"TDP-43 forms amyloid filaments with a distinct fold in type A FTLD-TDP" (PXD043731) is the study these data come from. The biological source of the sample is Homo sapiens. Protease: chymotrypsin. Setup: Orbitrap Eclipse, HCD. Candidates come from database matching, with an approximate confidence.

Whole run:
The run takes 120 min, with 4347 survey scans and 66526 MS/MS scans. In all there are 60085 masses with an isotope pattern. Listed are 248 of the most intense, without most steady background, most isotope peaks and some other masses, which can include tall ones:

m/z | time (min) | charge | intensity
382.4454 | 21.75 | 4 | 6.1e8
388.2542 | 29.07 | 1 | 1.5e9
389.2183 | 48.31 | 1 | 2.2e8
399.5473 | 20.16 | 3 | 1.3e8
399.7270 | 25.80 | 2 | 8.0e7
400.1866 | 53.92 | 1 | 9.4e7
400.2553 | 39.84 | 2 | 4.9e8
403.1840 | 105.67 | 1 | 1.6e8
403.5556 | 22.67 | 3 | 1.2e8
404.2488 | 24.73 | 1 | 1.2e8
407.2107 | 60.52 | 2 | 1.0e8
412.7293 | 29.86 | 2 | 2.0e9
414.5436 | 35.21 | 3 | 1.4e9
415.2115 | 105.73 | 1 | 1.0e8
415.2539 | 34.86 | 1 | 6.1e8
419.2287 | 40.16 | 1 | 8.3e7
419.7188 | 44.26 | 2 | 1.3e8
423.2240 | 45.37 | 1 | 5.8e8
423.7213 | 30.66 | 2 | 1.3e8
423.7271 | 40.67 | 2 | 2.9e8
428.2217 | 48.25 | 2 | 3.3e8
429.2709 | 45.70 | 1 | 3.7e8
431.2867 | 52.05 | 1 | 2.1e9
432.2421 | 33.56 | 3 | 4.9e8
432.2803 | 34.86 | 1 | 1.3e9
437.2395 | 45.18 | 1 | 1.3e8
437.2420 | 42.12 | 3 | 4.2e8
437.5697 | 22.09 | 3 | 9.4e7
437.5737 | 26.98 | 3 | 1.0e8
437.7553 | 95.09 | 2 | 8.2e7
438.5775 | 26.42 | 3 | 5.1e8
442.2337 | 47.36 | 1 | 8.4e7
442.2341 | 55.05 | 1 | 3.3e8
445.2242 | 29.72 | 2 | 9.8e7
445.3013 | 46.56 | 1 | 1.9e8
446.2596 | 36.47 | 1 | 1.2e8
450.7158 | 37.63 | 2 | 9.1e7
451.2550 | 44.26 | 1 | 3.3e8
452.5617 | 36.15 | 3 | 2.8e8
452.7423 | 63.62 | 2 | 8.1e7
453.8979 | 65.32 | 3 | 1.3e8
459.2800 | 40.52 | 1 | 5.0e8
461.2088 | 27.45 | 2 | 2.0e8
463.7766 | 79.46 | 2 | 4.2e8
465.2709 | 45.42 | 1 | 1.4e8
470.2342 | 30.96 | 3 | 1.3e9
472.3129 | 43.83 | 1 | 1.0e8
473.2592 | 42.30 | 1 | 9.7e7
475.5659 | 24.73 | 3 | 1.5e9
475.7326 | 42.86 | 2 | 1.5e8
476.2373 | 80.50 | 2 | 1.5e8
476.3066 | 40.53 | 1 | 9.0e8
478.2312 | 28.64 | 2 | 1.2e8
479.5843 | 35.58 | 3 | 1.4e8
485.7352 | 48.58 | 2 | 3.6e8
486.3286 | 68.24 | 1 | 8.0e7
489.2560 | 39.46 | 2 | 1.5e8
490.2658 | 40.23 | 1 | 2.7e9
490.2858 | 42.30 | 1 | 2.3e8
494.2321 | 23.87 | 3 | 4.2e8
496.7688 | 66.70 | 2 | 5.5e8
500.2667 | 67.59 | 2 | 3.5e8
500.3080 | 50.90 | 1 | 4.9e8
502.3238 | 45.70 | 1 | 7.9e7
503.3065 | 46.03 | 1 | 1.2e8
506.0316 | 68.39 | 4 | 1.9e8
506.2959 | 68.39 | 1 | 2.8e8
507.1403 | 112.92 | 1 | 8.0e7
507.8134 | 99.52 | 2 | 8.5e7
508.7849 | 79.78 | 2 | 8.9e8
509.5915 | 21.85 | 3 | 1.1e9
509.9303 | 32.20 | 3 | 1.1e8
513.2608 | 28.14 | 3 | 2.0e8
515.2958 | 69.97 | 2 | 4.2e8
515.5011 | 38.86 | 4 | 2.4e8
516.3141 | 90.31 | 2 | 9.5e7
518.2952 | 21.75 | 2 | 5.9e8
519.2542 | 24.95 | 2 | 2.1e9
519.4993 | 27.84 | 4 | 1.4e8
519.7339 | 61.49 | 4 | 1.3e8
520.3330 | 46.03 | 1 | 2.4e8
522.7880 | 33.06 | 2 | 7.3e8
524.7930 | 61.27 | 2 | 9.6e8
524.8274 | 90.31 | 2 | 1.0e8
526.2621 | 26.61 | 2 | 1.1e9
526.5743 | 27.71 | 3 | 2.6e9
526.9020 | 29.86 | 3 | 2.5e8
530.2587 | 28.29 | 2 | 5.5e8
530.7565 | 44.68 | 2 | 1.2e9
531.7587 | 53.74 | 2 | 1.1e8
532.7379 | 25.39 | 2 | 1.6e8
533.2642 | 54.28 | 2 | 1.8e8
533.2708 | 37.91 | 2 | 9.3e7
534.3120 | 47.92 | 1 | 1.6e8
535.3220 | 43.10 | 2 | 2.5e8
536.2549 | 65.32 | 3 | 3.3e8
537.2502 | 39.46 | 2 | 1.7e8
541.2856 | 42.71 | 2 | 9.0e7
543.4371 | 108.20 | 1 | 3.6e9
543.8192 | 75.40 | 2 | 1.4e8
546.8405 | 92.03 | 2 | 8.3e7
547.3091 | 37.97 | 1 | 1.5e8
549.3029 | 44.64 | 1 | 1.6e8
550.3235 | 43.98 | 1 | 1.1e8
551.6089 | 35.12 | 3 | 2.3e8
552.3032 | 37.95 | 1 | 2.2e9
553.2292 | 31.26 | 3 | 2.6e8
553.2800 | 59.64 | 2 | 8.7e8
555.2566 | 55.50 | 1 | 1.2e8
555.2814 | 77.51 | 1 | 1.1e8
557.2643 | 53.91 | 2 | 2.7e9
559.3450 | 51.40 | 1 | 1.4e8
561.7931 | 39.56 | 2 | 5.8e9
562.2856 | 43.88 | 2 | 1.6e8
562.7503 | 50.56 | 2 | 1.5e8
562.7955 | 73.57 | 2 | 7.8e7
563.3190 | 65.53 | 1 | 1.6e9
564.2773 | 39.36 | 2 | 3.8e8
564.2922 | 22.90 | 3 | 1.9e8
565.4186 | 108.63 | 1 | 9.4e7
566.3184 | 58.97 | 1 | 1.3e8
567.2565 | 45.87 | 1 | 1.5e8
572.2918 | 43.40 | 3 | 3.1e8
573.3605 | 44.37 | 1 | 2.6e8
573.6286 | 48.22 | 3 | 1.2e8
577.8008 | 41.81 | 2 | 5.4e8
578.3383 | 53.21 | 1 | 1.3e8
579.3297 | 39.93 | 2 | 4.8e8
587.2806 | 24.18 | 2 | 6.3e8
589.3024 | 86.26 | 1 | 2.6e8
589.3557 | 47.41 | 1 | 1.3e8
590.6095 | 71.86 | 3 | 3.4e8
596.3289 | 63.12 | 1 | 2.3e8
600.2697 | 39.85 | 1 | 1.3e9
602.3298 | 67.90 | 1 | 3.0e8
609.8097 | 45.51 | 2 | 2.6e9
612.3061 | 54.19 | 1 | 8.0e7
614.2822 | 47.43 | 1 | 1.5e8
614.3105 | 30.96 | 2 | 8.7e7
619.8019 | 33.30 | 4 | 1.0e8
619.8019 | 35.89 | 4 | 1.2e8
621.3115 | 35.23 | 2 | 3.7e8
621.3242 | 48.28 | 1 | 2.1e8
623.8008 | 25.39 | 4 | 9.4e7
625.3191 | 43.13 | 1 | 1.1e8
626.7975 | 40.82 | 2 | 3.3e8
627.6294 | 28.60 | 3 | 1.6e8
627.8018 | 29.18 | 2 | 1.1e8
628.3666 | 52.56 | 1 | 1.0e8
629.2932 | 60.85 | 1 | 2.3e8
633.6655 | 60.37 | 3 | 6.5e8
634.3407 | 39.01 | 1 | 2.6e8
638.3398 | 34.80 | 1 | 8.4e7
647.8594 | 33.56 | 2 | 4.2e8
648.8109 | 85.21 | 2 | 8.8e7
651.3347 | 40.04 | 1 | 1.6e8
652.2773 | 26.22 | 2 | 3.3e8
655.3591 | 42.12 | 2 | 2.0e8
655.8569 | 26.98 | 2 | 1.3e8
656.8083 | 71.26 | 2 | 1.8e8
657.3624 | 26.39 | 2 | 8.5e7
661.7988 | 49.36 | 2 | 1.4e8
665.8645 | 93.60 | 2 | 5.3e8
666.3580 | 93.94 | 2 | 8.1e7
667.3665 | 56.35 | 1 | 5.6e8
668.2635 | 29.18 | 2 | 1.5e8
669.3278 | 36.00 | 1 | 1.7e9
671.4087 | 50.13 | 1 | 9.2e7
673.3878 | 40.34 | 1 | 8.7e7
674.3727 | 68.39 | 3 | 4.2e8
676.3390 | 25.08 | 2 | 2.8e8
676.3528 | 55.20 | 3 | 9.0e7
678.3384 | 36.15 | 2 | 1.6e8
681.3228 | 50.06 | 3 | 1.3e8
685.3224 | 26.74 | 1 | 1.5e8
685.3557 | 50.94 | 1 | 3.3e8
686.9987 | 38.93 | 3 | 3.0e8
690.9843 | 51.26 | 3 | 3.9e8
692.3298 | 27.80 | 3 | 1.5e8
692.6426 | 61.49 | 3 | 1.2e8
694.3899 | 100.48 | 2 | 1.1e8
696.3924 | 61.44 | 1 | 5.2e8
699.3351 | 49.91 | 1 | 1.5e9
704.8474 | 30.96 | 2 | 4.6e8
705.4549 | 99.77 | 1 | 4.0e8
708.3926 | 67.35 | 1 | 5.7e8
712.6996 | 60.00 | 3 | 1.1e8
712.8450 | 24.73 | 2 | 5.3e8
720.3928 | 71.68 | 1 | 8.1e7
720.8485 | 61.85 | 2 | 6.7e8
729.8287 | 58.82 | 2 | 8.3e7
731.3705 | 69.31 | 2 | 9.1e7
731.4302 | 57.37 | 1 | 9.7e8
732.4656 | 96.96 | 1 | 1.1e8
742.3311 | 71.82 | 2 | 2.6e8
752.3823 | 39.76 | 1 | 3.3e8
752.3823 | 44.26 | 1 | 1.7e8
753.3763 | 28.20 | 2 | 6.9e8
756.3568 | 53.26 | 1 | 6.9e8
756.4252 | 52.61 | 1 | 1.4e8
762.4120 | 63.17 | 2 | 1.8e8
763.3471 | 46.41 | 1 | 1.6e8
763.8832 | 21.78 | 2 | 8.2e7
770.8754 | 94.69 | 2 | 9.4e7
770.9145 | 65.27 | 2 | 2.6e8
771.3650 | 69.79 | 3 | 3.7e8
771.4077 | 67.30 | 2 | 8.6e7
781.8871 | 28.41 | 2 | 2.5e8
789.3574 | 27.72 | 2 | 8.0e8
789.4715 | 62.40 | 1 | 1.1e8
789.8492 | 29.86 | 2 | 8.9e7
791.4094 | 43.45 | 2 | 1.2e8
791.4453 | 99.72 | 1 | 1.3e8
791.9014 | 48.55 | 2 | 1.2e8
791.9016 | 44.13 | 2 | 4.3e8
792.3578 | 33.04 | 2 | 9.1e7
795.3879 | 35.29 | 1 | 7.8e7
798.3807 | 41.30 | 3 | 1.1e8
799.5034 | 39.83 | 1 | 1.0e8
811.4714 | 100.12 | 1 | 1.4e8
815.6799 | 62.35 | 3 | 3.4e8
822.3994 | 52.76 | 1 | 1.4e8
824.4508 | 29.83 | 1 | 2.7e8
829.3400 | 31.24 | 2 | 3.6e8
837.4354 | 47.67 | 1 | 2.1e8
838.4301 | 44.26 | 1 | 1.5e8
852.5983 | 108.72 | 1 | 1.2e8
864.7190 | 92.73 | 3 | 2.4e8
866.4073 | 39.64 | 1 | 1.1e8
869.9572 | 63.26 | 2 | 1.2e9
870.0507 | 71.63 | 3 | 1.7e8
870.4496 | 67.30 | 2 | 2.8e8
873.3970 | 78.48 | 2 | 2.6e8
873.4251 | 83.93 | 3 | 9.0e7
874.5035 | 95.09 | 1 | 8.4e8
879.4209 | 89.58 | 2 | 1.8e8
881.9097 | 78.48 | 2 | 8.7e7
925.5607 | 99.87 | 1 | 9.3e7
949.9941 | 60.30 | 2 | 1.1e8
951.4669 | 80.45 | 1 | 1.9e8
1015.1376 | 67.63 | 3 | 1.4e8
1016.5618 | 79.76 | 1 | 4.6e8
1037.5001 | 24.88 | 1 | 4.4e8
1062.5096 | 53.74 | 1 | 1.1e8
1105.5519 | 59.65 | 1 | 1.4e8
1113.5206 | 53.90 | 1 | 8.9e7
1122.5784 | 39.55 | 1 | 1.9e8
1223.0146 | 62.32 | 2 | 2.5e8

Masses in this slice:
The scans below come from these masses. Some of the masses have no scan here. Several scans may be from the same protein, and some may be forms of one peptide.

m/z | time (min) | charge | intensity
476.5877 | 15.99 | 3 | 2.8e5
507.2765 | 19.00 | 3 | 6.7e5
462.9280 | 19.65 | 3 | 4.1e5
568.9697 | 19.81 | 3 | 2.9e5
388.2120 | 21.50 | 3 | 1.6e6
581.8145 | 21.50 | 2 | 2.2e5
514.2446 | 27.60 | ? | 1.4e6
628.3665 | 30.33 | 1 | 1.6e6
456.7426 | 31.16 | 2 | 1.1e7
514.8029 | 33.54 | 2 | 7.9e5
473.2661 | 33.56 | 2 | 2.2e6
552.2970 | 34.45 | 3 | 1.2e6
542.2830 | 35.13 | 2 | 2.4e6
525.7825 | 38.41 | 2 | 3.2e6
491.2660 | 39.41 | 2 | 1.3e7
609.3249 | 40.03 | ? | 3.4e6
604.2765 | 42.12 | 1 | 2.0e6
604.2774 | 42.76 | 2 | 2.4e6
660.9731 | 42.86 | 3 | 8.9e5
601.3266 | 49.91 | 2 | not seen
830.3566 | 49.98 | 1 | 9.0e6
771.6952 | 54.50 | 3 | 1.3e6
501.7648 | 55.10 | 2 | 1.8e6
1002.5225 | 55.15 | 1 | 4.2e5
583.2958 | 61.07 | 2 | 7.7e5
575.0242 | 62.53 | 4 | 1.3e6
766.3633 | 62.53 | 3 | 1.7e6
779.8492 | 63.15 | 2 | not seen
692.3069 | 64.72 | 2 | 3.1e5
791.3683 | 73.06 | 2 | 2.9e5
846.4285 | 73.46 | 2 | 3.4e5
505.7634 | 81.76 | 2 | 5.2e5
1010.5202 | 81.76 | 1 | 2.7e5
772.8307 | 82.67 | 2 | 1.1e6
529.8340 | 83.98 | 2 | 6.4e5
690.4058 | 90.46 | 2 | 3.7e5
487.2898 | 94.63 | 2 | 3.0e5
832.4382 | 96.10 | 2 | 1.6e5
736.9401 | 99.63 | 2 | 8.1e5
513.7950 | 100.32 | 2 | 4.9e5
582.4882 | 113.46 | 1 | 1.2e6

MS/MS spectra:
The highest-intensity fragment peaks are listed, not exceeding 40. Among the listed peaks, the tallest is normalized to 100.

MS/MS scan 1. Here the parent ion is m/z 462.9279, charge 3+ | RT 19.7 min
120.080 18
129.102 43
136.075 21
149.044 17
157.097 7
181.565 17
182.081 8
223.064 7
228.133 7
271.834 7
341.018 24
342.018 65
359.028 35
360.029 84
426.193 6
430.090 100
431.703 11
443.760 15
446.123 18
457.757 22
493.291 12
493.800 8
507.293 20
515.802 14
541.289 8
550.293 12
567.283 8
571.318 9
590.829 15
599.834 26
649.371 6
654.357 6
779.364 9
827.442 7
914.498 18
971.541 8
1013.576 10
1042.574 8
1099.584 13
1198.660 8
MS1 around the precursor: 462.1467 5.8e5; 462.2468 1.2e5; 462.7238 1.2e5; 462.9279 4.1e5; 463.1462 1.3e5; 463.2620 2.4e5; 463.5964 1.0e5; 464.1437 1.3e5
Peak annotations:
ion	m/z
a2	129.102
b2	157.097
b5-H2O^2	228.133
b9^2	457.757
b10^2	507.293
b11^2	571.318
b12-H2O^2	590.829
b12^2	599.834
b13^2	649.371
b9	914.498
b10	1013.576
b12	1198.660
Top candidate: VGSKTREGVVQGVA
Assignment confidence: fairly confident, 85%
Source protein: Beta-synuclein (SNCB, Q16143)

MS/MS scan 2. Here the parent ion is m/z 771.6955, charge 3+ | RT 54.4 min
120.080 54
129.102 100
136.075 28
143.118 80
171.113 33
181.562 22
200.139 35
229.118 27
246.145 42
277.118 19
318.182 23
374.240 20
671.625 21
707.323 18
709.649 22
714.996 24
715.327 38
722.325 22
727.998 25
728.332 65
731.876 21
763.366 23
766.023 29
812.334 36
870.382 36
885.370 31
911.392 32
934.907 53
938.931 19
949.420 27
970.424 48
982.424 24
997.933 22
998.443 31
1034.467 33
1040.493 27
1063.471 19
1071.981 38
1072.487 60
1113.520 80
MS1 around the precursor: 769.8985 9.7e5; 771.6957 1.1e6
Peak annotations:
ion	m/z
immonium F	120.080
a2	143.118
b2	171.113
int(AK)	200.139
y2-NH3	229.118
y2	246.145
int(FE)	277.118
b3	318.182
y3	374.240
y17^3	714.996
y17^3+i	715.327
precursor-NH3^3	766.023
b14^2	870.382
b15^2	934.907
b16^2	970.424
y16^2	998.443
b17^2	1034.467
y17-NH3^2	1063.471
y17^2	1071.981
y17^2+i	1072.487
Top candidate: AVFEDKFRPDM(+15.99)EEEEAKNL
Assignment confidence: leaning, 80%
Other candidates: AVFEDKFRP(+15.99)DMEEEEAKNL (doubtful, 5%)
Too few site-determining ions to place the modification firmly.
Source protein: Proteasome subunit beta type-7 (PSMB7, Q99436)

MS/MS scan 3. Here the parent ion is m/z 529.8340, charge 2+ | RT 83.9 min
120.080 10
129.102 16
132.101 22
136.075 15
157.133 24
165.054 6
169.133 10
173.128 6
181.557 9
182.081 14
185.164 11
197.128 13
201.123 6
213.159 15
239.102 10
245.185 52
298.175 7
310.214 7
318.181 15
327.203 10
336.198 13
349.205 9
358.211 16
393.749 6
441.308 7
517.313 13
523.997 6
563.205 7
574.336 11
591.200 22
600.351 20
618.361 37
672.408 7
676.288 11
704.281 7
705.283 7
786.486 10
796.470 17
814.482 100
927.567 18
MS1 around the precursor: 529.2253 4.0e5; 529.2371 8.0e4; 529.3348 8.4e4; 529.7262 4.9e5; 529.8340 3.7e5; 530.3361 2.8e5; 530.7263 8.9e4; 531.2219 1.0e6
Peak annotations:
ion	m/z
immonium F	120.080
y1	132.101
int(PV-CO)	169.133
int(VL-CO)	185.164
int(PV)	197.128
int(VL)	213.159
y2	245.185
int(TPV)	298.175
int(PVL)	310.214
b7-H2O^2	349.205
b7^2	358.211
y4	441.308
b5	517.313
b6-H2O	600.351
b6	618.361
a8	786.486
b8-H2O	796.470
b8	814.482
b9	927.567
Top candidate: FKGAITPVLL
Assignment confidence: confident, 99%
Source protein: G-protein coupled receptor 37-like 1 (GPR37L1, O60883)

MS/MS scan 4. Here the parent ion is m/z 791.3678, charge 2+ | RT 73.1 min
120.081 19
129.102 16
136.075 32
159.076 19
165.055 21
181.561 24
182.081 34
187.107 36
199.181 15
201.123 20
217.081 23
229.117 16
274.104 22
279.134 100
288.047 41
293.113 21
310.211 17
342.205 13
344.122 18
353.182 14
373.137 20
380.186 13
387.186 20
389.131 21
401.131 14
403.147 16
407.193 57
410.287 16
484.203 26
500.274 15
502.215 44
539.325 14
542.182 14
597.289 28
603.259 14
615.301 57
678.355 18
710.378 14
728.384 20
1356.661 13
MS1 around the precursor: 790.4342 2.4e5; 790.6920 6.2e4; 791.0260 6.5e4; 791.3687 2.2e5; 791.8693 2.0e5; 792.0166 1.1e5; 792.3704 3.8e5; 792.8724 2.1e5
Peak annotations:
ion	m/z
immonium Y	136.075
y1	182.081
a2	201.123
b2	229.117
int(DTG)	274.104
y2-H2O	293.113
int(DII)	342.205
int(DGGN)	344.122
b4	387.186
int(DTGD)	389.131
b5-H2O	484.203
b5	502.215
b6-H2O	597.289
b6	615.301
b7-H2O	710.378
b7	728.384
Top candidate: LDTGDIIIDGGNSEY
Assignment confidence: fairly confident, 90%
Source protein: 6-phosphogluconate dehydrogenase, decarboxylating (PGD, P52209)

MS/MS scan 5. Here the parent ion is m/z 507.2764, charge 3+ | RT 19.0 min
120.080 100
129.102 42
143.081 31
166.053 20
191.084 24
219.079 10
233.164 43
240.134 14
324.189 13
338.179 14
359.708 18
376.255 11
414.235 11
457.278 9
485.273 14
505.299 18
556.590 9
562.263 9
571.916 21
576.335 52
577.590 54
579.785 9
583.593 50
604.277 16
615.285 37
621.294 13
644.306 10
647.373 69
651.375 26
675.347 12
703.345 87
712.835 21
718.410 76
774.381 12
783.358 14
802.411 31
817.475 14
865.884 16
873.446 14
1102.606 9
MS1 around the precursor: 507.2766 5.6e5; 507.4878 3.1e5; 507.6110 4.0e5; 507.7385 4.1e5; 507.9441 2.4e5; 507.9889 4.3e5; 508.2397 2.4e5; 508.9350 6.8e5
Peak annotations:
ion	m/z
y1-H2O	129.102
int(AA)	143.081
a2	191.084
b2	219.079
y6^2	324.189
y7^2	359.708
y3	376.255
int(KEGV)	414.235
y4	505.299
y5	576.335
b6	604.277
y6	647.373
y13^2	651.375
a7	675.347
b7	703.345
y7	718.410
b8	802.411
y8	817.475
b9	873.446
y11	1102.606
Top candidate: SMAKEGVVAAAEKTK
Assignment confidence: confident, 99%
Source protein: Beta-synuclein (SNCB, Q16143)

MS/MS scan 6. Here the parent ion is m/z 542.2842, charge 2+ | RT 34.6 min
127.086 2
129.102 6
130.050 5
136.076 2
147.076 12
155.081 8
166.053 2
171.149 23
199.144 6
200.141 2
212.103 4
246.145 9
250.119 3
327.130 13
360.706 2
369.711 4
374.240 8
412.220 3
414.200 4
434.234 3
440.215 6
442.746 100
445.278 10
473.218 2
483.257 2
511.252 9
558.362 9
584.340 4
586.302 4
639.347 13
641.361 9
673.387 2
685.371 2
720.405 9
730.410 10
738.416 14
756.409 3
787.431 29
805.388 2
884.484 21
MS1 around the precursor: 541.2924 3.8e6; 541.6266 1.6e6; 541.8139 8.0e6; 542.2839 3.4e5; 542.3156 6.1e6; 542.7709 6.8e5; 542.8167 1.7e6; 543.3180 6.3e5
Peak annotations:
ion	m/z
y4	473.218
y5	586.302
y6	685.371
y7	756.409
Top candidate: AGAGAAVIAM(+15.99)VH
Assignment confidence: fairly confident, 85%
Source protein: Neuronal membrane glycoprotein M6-a (GPM6A, P51674)

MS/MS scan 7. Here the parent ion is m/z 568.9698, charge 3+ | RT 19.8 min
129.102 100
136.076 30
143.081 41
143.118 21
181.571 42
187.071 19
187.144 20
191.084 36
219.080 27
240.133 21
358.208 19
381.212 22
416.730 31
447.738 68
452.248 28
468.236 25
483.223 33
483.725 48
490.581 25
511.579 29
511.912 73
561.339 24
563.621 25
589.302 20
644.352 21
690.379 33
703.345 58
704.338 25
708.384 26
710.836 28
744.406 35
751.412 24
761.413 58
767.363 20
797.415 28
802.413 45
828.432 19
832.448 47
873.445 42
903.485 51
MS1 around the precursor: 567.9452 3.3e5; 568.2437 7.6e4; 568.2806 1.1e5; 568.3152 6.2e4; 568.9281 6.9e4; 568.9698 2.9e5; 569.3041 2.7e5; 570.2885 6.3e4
Relative to scan 5, this peptide measures about 185.08 Da heavier. Shared peaks include that scan's b2, b7, b8 and b9. Shifted by that mass, divided by the ion's charge: that scan's y3 to 561.339 (y5 here), y4 to 690.379 (y6 here), y5 to 761.413 (y7 here), y6 to 832.448 (y8 here), y6^2 to 416.730 (y8^2 here).
Peak annotations:
ion	m/z
int(AA)	143.081
y2-NH3	187.071
a2	191.084
b2	219.080
int(TKQ)	358.208
y7^2	381.212
y8^2	416.730
y9^2	452.248
y5	561.339
y13^2	644.352
y6	690.379
b7	703.345
y14^2	708.384
b15^2	751.412
y7	761.413
b8	802.413
y8	832.448
b9	873.445
y9	903.485
Top candidate: SMAKEGVVAAAEKTKQG
Assignment confidence: confident, 99%
Source protein: Beta-synuclein (SNCB, Q16143)

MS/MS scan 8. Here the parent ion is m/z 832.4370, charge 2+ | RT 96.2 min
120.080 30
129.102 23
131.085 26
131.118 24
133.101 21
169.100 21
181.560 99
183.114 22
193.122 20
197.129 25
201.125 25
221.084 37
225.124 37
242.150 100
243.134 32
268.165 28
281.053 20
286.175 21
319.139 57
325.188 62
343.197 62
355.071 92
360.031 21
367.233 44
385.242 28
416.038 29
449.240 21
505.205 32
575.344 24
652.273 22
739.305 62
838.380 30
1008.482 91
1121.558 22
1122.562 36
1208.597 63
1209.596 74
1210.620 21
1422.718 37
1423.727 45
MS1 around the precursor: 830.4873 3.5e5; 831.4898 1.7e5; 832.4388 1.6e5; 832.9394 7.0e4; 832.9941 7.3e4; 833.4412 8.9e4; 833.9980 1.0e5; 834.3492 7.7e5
Peak annotations:
ion	m/z
immonium F	120.080
int(IS-H2O)	183.114
int(IS)	201.125
b2-NH3	225.124
b2	242.150
y2	319.139
b3-H2O	325.188
b3	343.197
y4	505.205
y5	652.273
y6	739.305
y7	838.380
y9	1008.482
y10	1121.558
y11	1208.597
y11+i	1209.596
y13	1422.718
y13+i	1423.727
Top candidate: LQTISIGLVSFGEHY
Assignment confidence: confident, 99%
Source protein: Hormone-sensitive lipase (LIPE, Q05469)

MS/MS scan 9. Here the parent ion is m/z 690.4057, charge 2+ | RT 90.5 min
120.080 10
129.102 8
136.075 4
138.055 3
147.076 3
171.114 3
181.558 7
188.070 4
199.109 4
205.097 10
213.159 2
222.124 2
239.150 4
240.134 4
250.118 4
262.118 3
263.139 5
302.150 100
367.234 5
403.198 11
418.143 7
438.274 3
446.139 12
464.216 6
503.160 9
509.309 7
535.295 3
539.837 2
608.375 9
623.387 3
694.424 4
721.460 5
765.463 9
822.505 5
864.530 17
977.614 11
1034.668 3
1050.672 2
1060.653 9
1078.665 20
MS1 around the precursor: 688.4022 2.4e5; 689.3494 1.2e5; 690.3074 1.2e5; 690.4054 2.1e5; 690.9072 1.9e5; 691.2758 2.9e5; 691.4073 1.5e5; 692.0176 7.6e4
Peak annotations:
ion	m/z
int(IG)	171.114
int(TP)	199.109
y1	205.097
int(VI)	213.159
b2-H2O	239.150
b2-NH3	240.134
y2	302.150
int(PIGV)	367.234
y3	403.198
int(PIGVA)	438.274
int(PIGVAA)	509.309
b11^2	539.837
b6	623.387
b7	694.424
b8	765.463
b9	864.530
b10	977.614
a11	1050.672
b11-H2O	1060.653
b11	1078.665
Top candidate: KQPIGVAAVITPW
Assignment confidence: confident, 99%
Source protein: Succinate-semialdehyde dehydrogenase, mitochondrial (ALDH5A1, P51649)

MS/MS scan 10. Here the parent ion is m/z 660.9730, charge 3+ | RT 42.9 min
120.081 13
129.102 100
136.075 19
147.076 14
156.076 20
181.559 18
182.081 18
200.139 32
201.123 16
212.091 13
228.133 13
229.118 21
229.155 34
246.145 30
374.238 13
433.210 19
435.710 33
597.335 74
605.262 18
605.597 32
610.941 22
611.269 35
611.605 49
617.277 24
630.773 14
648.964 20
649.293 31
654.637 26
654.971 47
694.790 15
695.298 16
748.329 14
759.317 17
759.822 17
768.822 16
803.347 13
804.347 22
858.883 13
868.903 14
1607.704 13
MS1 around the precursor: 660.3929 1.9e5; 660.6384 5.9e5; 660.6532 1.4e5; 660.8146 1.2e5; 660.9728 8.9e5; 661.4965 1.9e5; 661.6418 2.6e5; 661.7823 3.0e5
Peak annotations:
ion	m/z
immonium F	120.081
y2-H2O	228.133
y2-NH3	229.118
y2	246.145
y3	374.238
b7-H2O^2	435.710
b10-NH3^2	630.773
precursor-H2O^3	654.637
precursor-NH3^3	654.971
b11-H2O^2	694.790
b11-NH3^2	695.298
b12-H2O^2	759.317
b12-H2O^2+i	759.822
b14-H2O^2	858.883
Top candidate: EDKFRPDMEEEEAKNL with an M+1 precursor
Assignment confidence: tentative, 60%
Source protein: Proteasome subunit beta type-7 (PSMB7, Q99436), if the peptide is right

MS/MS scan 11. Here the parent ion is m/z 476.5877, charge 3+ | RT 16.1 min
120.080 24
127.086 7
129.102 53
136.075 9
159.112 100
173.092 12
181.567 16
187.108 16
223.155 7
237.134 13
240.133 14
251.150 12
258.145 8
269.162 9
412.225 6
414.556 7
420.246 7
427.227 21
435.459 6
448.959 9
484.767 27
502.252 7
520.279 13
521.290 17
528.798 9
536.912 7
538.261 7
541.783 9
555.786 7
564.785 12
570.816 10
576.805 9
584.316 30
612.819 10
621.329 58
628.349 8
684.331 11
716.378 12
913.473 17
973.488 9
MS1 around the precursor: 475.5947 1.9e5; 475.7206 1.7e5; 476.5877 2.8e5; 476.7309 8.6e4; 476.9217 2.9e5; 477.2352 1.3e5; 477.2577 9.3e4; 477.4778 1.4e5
Peak annotations:
ion	m/z
a2	159.112
b2	187.108
b3-H2O	240.133
y2-H2O	251.150
b3	258.145
y2	269.162
y11^3	414.556
y4	427.227
y9^2	521.290
y5-NH3	538.261
y10-H2O^2	576.805
y11-NH3^2	612.819
y11^2	621.329
y6	684.331
y8	913.473
Top candidate: SVAEKTKEQASHL
Assignment confidence: confident, 99%
Source protein: Beta-synuclein (SNCB, Q16143)

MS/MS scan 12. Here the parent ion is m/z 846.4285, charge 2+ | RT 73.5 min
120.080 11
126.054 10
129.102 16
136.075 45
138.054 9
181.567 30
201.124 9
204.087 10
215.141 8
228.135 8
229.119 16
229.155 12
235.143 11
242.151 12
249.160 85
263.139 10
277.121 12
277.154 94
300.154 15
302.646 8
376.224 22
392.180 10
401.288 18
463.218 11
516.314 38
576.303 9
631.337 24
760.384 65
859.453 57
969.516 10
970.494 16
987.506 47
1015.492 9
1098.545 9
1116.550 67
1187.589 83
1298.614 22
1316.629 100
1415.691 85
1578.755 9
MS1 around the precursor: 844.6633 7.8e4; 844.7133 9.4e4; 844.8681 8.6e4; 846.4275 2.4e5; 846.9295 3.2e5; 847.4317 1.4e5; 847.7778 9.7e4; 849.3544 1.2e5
Peak annotations:
ion	m/z
immonium Y	136.075
int(VE-CO)	201.124
int(QV)	228.135
int(VE)	229.119
int(YV-CO)	235.143
a2	249.160
int(YV)	263.139
b2	277.154
int(VEA)	300.154
b3	376.224
int(YVE)	392.180
y3	401.288
int(YVEA)	463.218
y4	516.314
b5	576.303
y5	631.337
y6	760.384
y7	859.453
y8-NH3	970.494
y8	987.506
y9-H2O	1098.545
y9	1116.550
y10	1187.589
y11-H2O	1298.614
y11	1316.629
y12	1415.691
y13	1578.755
Top candidate: IYVEAEQVEDDRLL
Assignment confidence: confident, 99%
Source protein: Puromycin-sensitive aminopeptidase (NPEPPS, P55786)

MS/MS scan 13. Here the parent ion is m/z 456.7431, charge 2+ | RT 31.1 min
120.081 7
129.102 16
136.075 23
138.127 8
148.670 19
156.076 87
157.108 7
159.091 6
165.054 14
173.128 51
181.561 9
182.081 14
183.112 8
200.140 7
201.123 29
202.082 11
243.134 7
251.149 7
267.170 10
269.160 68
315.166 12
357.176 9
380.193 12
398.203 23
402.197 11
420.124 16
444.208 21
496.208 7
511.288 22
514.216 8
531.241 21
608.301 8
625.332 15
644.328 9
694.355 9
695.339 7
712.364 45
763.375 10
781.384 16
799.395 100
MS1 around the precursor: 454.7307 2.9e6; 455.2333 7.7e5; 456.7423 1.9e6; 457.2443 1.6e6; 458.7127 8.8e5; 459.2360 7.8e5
Peak annotations:
ion	m/z
y1	156.076
a2	173.128
b2-H2O	183.112
b2	201.123
int(SN)	202.082
int(LE)	243.134
y2-H2O	251.149
y2	269.160
int(SNL)	315.166
int(NLE)	357.176
y3-H2O	380.193
y3	398.203
b4	402.197
int(SNLE)	444.208
y4	511.288
y5-NH3	608.301
y5	625.332
b6	644.328
y6-H2O	694.355
y6-NH3	695.339
y6	712.364
y7-H2O	781.384
y7	799.395
Top candidate: ISSNLELH
Assignment confidence: confident, 99%
Source protein: Proteasome subunit beta type-7 (PSMB7, Q99436)

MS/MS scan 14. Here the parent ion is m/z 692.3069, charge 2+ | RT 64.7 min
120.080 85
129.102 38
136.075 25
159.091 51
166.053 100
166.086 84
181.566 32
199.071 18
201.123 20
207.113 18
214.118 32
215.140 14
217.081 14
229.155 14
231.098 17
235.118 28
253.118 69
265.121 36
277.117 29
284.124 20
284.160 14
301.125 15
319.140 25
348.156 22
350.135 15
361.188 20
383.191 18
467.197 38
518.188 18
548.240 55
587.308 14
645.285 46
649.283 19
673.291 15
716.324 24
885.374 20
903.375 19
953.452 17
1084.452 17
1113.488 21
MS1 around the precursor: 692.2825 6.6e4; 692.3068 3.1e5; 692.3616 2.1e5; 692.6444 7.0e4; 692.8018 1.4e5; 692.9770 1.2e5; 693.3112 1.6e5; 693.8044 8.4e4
Peak annotations:
ion	m/z
immonium F	120.080
immonium W	159.091
y1	166.086
a2	217.081
y2	253.118
y3-H2O	350.135
b5	673.291
b7-H2O	885.374
b7	903.375
y8	953.452
b9-H2O	1113.488
Top candidate: EDWNKTELDSF
Assignment confidence: confident, 99%
Source protein: 6-phosphogluconate dehydrogenase, decarboxylating (PGD, P52209)

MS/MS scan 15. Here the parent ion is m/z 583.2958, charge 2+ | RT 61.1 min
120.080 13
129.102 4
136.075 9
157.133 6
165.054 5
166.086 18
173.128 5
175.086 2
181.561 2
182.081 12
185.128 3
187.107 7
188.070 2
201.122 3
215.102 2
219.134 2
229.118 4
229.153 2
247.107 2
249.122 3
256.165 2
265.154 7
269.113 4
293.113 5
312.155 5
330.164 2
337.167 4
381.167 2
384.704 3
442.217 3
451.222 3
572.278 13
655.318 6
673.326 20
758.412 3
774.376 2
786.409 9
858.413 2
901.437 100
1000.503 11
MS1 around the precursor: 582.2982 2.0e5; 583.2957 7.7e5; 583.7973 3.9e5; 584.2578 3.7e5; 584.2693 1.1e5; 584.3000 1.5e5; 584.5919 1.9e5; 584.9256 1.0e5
Peak annotations:
ion	m/z
immonium F	120.080
y1	166.086
int(DV-CO)	187.107
int(LD-CO)	201.122
int(DV)	215.102
int(LD)	229.118
y2	265.154
int(DTL-H2O)	312.155
int(DTL)	330.164
b7^2	337.167
b8-H2O^2	384.704
b9-H2O^2	442.217
b9^2	451.222
b6	572.278
b7-H2O	655.318
b7	673.326
a8	758.412
b8	786.409
b9	901.437
b10	1000.503
Top candidate: ARTAGDTLDVF
Assignment confidence: confident, 99%
Source protein: Neuronal membrane glycoprotein M6-a (GPM6A, P51674)

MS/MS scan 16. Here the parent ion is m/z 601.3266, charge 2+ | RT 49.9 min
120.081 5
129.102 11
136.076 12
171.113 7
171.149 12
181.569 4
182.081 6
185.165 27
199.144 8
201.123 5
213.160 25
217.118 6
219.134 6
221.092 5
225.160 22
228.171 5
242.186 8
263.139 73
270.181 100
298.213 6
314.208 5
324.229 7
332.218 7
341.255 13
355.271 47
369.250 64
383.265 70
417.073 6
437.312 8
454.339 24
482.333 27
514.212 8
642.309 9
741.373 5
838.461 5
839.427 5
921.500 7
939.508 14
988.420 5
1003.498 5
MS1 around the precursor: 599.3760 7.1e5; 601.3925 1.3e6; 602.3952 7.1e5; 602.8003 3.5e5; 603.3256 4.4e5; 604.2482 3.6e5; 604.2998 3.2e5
Peak annotations:
ion	m/z
immonium F	120.081
a2	171.149
b2	199.144
y2	263.139
b3	298.213
b8	838.461
b9-H2O	921.500
b9	939.508
y9	1003.498
Top candidate: VVVKPAEDTPF
Assignment confidence: leaning, 80%
Source protein: Succinate-semialdehyde dehydrogenase, mitochondrial (ALDH5A1, P51649), if the peptide is right

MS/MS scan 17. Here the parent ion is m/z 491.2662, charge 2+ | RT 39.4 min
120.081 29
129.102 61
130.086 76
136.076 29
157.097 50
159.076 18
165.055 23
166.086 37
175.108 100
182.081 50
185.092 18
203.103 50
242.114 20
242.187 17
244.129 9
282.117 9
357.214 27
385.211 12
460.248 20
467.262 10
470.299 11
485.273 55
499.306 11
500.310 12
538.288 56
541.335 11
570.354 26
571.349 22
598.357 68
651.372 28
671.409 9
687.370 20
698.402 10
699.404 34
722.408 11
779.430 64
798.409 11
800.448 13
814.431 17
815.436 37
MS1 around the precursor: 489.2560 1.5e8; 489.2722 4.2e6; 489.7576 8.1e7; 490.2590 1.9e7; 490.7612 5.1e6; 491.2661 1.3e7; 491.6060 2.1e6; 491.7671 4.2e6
Peak annotations:
ion	m/z
immonium Y	136.076
a2	175.108
y1	182.081
b2-H2O	185.092
b2	203.103
b3-H2O	242.114
int(IKD)	357.214
int(IKDL)	470.299
y4	538.288
y5	651.372
b7	687.370
y6	722.408
y7	779.430
b8	800.448
Top candidate: TTGAIKDLY
Assignment confidence: confident, 99%
Source protein: Neuronal membrane glycoprotein M6-a (GPM6A, P51674)

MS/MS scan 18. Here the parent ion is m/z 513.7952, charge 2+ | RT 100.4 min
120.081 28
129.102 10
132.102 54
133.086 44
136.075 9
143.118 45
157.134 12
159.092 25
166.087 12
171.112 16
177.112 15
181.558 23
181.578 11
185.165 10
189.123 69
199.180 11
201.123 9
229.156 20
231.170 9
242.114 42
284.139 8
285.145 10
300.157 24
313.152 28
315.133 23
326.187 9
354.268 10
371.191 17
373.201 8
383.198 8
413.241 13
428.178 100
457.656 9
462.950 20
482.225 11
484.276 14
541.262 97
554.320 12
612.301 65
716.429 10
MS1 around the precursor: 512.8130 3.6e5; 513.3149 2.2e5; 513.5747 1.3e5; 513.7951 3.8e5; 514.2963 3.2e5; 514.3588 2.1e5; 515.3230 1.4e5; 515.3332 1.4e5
Peak annotations:
ion	m/z
y1	132.102
y2-H2O	171.112
y2	189.123
b2	242.114
int(ADI)	300.157
b3	313.152
int(QAD)	315.133
int(ADIA)	371.191
int(DIAL)	413.241
b4	428.178
b5	541.262
b6	612.301
Top candidate: (+42.01)-AQADIALIGL
Assignment confidence: confident, 99%
Source protein: 6-phosphogluconate dehydrogenase, decarboxylating (PGD, P52209)

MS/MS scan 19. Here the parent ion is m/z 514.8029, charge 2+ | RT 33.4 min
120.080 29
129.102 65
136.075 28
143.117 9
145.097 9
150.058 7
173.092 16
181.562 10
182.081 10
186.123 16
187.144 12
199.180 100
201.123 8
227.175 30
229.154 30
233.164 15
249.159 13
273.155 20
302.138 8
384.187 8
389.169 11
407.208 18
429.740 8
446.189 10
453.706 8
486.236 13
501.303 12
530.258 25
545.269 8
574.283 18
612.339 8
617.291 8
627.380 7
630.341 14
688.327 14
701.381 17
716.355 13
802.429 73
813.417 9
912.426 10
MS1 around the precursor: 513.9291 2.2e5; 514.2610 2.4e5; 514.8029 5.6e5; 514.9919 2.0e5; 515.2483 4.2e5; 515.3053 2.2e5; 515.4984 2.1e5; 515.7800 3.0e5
Peak annotations:
ion	m/z
a2	199.180
b2	227.175
y2	229.154
int(SGK)	273.155
int(TAES)	389.169
y5	501.303
y6-H2O	612.339
y6	630.341
y7	701.381
y8	802.429
Top candidate: IITAESGKPL
Assignment confidence: confident, 99%
Source protein: Succinate-semialdehyde dehydrogenase, mitochondrial (ALDH5A1, P51649)

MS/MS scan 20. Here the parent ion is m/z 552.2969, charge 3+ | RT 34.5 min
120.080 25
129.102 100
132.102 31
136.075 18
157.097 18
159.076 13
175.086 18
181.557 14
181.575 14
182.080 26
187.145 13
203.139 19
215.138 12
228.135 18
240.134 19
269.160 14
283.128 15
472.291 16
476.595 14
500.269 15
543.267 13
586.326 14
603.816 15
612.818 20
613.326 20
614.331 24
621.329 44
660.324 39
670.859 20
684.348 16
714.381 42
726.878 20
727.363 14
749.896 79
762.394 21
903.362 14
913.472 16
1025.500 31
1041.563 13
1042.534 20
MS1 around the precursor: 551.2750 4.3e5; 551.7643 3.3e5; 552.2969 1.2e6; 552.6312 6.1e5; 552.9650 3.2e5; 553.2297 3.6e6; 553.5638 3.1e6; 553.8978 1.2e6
Relative to scan 11, this peptide measures about 227.13 Da heavier. Shared peaks include that scan's y2, y8 and y11^2.
Peak annotations:
ion	m/z
a2	129.102
y1	132.102
b2	157.097
int(AS)	159.076
b3	228.135
y2	269.160
y14^3	500.269
y11-NH3^2	612.818
y11-NH3^2+i	613.326
y11^2	621.329
y12^2	670.859
y13^2	714.381
y14^2	749.896
b15^2	762.394
y8	913.472
y9	1041.563
Top candidate: GVASVAEKTKEQASHL
Assignment confidence: confident, 99%
Source protein: Beta-synuclein (SNCB, Q16143)

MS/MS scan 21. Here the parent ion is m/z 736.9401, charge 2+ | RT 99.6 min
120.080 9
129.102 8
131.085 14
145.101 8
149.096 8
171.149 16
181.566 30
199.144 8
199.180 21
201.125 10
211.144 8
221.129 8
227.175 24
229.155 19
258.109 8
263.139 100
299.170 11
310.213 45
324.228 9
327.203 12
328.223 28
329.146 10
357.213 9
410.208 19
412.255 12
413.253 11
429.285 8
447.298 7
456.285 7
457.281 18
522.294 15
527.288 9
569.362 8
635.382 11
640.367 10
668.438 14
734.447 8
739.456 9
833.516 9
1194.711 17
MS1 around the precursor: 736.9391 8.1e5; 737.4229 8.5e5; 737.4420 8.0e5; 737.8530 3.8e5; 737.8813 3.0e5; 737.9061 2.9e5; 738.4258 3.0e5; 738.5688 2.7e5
Peak annotations:
ion	m/z
immonium F	120.080
a2	171.149
b2	199.144
b3	327.203
int(QEA)	329.146
int(IKD)	357.213
int(VIKD)	456.285
y4	522.294
b5	527.288
y5	635.382
b6	640.367
y6	734.447
y7	833.516
b11	1194.711
Top candidate: VVQEAIVVIKDIF
Assignment confidence: confident, 99%
Source protein: AP-1 complex subunit beta-1 (AP1B1, Q10567)

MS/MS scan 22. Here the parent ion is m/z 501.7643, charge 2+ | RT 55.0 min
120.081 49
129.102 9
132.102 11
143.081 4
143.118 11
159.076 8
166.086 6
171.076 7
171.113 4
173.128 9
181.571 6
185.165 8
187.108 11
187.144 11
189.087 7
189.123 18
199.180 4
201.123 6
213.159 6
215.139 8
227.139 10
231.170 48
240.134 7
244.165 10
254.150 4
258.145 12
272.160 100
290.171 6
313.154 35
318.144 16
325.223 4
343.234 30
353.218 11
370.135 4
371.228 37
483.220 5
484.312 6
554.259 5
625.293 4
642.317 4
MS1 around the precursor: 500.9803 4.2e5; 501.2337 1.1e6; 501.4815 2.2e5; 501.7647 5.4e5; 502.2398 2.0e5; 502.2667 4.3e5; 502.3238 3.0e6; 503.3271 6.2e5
Peak annotations:
ion	m/z
y1	132.102
y2-H2O	171.113
y2	189.123
y3-H2O	272.160
y3	290.171
b5-NH3	370.135
b6-NH3	483.220
b7-NH3	554.259
b8-NH3	625.293
b8	642.317
Top candidate: SGAGNIAAATGL
Assignment confidence: fairly confident, 90%
Source protein: Beta-synuclein (SNCB, Q16143)

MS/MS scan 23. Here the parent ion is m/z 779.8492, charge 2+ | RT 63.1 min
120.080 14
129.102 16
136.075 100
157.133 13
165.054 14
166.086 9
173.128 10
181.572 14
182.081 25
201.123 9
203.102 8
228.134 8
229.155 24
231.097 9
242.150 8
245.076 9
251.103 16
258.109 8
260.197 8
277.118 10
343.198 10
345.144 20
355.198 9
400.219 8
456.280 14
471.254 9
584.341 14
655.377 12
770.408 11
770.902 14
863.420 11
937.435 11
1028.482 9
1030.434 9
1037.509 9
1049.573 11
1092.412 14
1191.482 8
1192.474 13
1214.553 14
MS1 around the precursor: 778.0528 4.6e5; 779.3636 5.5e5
Peak annotations:
ion	m/z
immonium Y	136.075
a2	157.133
y1	182.081
int(LQ)	242.150
int(ED)	245.076
b4	343.198
y2	345.144
int(TGLQ)	400.219
b5	456.280
b6	584.341
b7	655.377
b10	1028.482
b12	1214.553
Top candidate: AITGLQAEDEADYY
Assignment confidence: confident, 99%
Source protein: Immunoglobulin lambda variable 1-40 (IGLV1-40, P01703)

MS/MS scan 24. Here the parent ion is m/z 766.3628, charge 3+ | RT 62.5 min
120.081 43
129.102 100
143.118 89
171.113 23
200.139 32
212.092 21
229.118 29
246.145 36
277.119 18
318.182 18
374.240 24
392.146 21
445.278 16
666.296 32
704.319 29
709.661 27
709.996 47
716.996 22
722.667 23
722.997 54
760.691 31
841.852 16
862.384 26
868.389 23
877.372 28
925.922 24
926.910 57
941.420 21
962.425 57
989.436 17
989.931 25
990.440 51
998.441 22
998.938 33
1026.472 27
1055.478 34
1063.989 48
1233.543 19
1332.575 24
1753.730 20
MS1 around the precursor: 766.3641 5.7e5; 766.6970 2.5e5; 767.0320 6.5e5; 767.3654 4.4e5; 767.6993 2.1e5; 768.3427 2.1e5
Peak annotations:
ion	m/z
immonium F	120.081
a2	143.118
b2	171.113
int(AK)	200.139
y2-NH3	229.118
y2	246.145
int(FE)	277.119
b3	318.182
y3	374.240
int(FED)	392.146
y4	445.278
y17^3	709.661
y17^3+i	709.996
precursor-NH3^3	760.691
b14^2	862.384
b15^2	926.910
b16^2	962.425
b17^2	1026.472
y17-NH3^2	1055.478
y17^2	1063.989
Top candidate: AVFEDKFRPDMEEEEAKNL
Assignment confidence: fairly confident, 90%
Source protein: Proteasome subunit beta type-7 (PSMB7, Q99436)

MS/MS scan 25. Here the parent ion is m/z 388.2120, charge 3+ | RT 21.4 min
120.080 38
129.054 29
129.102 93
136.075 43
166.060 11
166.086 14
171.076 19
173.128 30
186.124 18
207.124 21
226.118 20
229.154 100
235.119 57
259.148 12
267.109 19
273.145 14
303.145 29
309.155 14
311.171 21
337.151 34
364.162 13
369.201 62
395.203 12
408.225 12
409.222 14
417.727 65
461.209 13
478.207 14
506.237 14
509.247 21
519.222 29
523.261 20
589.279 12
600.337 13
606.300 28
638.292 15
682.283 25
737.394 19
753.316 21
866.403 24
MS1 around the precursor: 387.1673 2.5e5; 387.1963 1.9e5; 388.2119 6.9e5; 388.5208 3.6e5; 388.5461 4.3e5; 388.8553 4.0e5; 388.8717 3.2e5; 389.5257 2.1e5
Peak annotations:
ion	m/z
y2	229.154
b5-H2O^2	273.145
b3-H2O	311.171
int(PHE)	364.162
y6^2	369.201
b4-H2O	408.225
y7^2	417.727
int(PHEN)	478.207
int(HENK)	509.247
y5	600.337
int(PHENK)	606.300
y6	737.394
Top candidate: QSLPHENKPL
Assignment confidence: fairly confident, 90%
Source protein: Cystatin-B (CSTB, P04080)

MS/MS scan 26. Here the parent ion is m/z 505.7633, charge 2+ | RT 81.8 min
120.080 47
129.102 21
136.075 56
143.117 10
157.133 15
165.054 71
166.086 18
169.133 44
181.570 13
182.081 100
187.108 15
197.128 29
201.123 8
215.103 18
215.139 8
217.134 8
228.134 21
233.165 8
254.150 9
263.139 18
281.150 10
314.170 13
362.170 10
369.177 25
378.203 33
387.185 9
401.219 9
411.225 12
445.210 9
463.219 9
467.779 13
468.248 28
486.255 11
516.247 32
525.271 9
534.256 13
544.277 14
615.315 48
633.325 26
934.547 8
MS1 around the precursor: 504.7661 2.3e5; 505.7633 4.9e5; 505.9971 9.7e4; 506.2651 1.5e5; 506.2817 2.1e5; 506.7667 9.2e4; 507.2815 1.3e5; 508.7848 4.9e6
Peak annotations:
ion	m/z
immonium F	120.080
immonium Y	136.075
int(PV-CO)	169.133
y1	182.081
a2	187.108
int(PV)	197.128
b2	215.103
y2-H2O	263.139
y2	281.150
b3	314.170
y3	378.203
int(DVAT)	387.185
b5-H2O	468.248
b5	486.255
y4	525.271
b6-H2O	615.315
b6	633.325
Top candidate: VDVATFPVY
Assignment confidence: confident, 99%
Source protein: Endonuclease domain-containing 1 protein (ENDOD1, O94919)

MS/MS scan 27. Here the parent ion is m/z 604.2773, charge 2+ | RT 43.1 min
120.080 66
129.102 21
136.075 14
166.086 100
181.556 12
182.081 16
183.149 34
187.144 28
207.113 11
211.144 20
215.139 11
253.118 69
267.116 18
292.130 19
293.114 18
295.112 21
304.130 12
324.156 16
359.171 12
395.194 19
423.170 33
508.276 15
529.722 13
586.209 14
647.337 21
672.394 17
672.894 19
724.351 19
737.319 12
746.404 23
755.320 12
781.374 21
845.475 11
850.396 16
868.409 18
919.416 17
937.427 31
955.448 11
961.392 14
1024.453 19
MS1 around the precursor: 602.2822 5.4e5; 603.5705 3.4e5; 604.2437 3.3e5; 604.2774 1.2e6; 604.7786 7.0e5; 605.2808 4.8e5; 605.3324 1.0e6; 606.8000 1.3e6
Peak annotations:
ion	m/z
immonium F	120.080
y1	166.086
a2	183.149
b2	211.144
y2	253.118
int(PPE)	324.156
int(PPEA)	395.194
b5	508.276
b7	724.351
b8	781.374
b9-H2O	850.396
b9	868.409
b10-H2O	937.427
b11-H2O	1024.453
Top candidate: LPPEASEGSSSF
Assignment confidence: confident, 98%
Source protein: Endonuclease domain-containing 1 protein (ENDOD1, O94919)

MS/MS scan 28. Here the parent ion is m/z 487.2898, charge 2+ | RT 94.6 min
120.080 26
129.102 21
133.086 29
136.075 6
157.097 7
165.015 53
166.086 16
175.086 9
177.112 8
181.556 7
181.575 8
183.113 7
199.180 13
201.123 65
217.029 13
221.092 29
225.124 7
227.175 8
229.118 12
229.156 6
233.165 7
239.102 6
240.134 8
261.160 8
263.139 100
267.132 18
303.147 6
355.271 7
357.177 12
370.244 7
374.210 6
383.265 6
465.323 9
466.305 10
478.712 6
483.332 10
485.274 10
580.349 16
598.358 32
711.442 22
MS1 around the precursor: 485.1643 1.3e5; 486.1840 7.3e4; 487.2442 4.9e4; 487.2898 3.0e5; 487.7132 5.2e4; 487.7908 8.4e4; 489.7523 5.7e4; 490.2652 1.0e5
Peak annotations:
ion	m/z
immonium F	120.080
y1	166.086
int(IL-CO)	199.180
a2	201.123
int(IL)	227.175
b2	229.118
y2	263.139
int(LKQ)	370.244
int(LKQI)	483.332
b4	485.274
b5-H2O	580.349
b5	598.358
b6	711.442
Top candidate: DLKQILPF
Assignment confidence: leaning, 80%
Other candidates: DLQKLLPF (doubtful, 10%)
Another sequence also explains some of the peaks.

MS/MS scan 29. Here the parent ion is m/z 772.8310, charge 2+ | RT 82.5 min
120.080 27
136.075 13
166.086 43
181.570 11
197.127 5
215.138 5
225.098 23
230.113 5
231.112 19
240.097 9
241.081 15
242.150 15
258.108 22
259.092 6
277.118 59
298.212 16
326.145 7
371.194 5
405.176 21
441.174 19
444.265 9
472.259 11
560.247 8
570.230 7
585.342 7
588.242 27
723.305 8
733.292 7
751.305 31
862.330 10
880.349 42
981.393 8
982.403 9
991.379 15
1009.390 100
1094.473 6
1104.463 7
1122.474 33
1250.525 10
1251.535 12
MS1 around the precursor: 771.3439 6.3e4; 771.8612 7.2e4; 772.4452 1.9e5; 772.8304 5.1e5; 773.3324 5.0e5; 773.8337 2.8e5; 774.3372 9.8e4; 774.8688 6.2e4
Peak annotations:
ion	m/z
immonium F	120.080
immonium Y	136.075
y1	166.086
b2	225.098
int(QE-CO)	230.113
int(QE-H2O)	240.097
int(EE-H2O)	241.081
int(IQ)	242.150
int(QE)	258.108
int(EE)	259.092
y2-H2O	277.118
b3	326.145
int(EIQ)	371.194
y3-H2O	405.176
b4	441.174
a5	560.247
b5-H2O	570.230
b5	588.242
a6	723.305
b6-H2O	733.292
b6	751.305
b7-H2O	862.330
b7	880.349
a8	981.393
a8+i	982.403
b8-H2O	991.379
b8	1009.390
a9	1094.473
b9-H2O	1104.463
b9	1122.474
b10	1250.525
b10+i	1251.535
Top candidate: SHTDFYEEIQEF
Assignment confidence: confident, 99%
Source protein: Puromycin-sensitive aminopeptidase (NPEPPS, P55786)

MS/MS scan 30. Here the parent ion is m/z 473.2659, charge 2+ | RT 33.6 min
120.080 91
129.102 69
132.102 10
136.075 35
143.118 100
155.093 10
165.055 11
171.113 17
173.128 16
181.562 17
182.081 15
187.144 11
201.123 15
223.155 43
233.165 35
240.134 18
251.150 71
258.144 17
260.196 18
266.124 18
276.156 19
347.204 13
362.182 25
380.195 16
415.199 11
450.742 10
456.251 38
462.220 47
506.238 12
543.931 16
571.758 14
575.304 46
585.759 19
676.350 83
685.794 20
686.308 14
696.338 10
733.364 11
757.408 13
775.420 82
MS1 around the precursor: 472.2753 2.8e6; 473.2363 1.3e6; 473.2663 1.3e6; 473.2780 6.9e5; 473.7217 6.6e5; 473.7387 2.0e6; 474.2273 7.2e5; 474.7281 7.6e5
Peak annotations:
ion	m/z
y1-H2O	129.102
a2	143.118
b2	171.113
y2-H2O	258.144
y2	276.156
y4	462.220
y5	575.304
y6	676.350
y7-H2O	757.408
y7	775.420
Top candidate: GIVTIGEEK
Assignment confidence: confident, 99%
Source protein: Neuronal membrane glycoprotein M6-a (GPM6A, P51674)

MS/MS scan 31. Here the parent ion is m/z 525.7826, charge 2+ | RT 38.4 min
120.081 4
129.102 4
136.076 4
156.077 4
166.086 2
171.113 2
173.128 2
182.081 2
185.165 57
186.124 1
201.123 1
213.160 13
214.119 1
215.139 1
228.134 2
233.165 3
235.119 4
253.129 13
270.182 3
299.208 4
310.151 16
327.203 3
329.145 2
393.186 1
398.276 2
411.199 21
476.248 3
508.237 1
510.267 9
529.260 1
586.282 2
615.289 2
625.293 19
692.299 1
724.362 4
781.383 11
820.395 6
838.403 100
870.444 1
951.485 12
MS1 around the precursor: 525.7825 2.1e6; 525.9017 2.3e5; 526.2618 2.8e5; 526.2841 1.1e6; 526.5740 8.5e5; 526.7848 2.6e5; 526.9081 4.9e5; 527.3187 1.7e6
Peak annotations:
ion	m/z
y1	156.077
int(LG)	171.113
int(VT-CO)	173.128
a2	185.165
int(VT)	201.123
b2	213.160
int(GGV)	214.119
int(LGG)	228.134
y2-H2O	235.119
y2	253.129
b3	270.182
a4	299.208
y3	310.151
b4	327.203
int(GGVD)	329.145
y4-H2O	393.186
y4	411.199
y10^2	476.248
y5	510.267
y6	625.293
y7	724.362
y8	781.383
y9-H2O	820.395
y9	838.403
y10	951.485
Top candidate: VLGGVDVTGPH
Assignment confidence: confident, 99%
Source protein: Proteasome subunit beta type-7 (PSMB7, Q99436)

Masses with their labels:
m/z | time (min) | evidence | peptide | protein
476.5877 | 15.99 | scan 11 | SVAEKTKEQASHL | SNCB
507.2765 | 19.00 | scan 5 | SMAKEGVVAAAEKTK | SNCB
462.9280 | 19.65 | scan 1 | VGSKTREGVVQGVA | SNCB
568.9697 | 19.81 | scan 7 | SMAKEGVVAAAEKTKQG | SNCB
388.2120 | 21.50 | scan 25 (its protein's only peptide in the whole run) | QSLPHENKPL | CSTB (rests on one peptide)
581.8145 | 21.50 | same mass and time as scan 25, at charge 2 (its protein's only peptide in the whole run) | QSLPHENKPL | CSTB (rests on one peptide)
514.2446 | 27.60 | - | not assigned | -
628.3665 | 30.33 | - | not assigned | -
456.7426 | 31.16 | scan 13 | ISSNLELH | PSMB7
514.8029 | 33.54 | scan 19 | IITAESGKPL | ALDH5A1
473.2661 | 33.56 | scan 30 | GIVTIGEEK | GPM6A
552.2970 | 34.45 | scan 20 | GVASVAEKTKEQASHL | SNCB
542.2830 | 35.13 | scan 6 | AGAGAAVIAM(+15.99)VH | GPM6A
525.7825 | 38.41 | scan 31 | VLGGVDVTGPH | PSMB7
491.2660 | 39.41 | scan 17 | TTGAIKDLY | GPM6A
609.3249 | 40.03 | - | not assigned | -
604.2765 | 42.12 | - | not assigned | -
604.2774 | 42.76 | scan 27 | LPPEASEGSSSF | ENDOD1
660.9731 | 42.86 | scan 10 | EDKFRPDMEEEEAKNL with an M+1 precursor (uncertain) | PSMB7, if the peptide is right
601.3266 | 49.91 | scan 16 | VVVKPAEDTPF (uncertain) | ALDH5A1, if the peptide is right
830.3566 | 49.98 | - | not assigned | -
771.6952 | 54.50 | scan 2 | AVFEDKFRPDM(+15.99)EEEEAKNL (site uncertain) | PSMB7
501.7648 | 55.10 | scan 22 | SGAGNIAAATGL | SNCB
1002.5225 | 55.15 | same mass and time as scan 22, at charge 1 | SGAGNIAAATGL | SNCB
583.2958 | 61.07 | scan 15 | ARTAGDTLDVF | GPM6A
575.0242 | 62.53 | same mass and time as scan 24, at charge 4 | AVFEDKFRPDMEEEEAKNL | PSMB7
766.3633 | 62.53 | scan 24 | AVFEDKFRPDMEEEEAKNL | PSMB7
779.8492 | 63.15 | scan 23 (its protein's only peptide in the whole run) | AITGLQAEDEADYY | IGLV1-40 (rests on one peptide)
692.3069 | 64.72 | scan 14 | EDWNKTELDSF | PGD
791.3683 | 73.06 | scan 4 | LDTGDIIIDGGNSEY | PGD
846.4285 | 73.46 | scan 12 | IYVEAEQVEDDRLL | NPEPPS
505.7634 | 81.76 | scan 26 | VDVATFPVY | ENDOD1
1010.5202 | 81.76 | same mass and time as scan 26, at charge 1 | VDVATFPVY | ENDOD1
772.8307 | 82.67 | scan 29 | SHTDFYEEIQEF | NPEPPS
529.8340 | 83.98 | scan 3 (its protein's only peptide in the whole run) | FKGAITPVLL | GPR37L1 (rests on one peptide)
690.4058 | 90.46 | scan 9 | KQPIGVAAVITPW | ALDH5A1
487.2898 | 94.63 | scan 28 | DLKQILPF (uncertain) | -
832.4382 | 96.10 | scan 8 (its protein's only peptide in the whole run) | LQTISIGLVSFGEHY | LIPE (rests on one peptide)
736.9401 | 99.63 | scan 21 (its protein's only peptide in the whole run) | VVQEAIVVIKDIF | AP1B1 (rests on one peptide)
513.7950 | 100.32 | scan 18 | (+42.01)-AQADIALIGL | PGD
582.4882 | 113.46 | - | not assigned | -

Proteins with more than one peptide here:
- Scans 1, 5, 7, 11, 20 and 22: 6 peptides of Beta-synuclein (SNCB, Q16143). These scans cover residues 9-25, 40-66 and 72-83 of its 134 residues.
- Scans 2, 13, 24 and 31: 3 peptides of Proteasome subunit beta type-7 (PSMB7, Q99436). These scans cover residues 102-109, 142-152 and 179-197 of its 277 residues. Scan 10 may belong here too.
- Scans 4, 14 and 18: 3 peptides of 6-phosphogluconate dehydrogenase, decarboxylating (PGD, P52209). These scans cover residues 2-11, 92-106 and 221-231 of its 483 residues.
- Scans 6, 15, 17 and 30: 4 peptides of Neuronal membrane glycoprotein M6-a (GPM6A, P51674). These scans cover residues 65-75, 106-114, 181-189 and 219-230 of its 278 residues.
- Scans 9 and 19: 2 peptides of Succinate-semialdehyde dehydrogenase, mitochondrial (ALDH5A1, P51649). These scans cover residues 141-150 and 192-204 of its 535 residues. Scan 16 may belong here too.
- Scans 12 and 29: 2 peptides of Puromycin-sensitive aminopeptidase (NPEPPS, P55786). These scans cover residues 506-519 and 667-678 of its 919 residues.
- Scans 26 and 27: 2 peptides of Endonuclease domain-containing 1 protein (ENDOD1, O94919). These scans cover residues 316-327 and 435-443 of its 500 residues.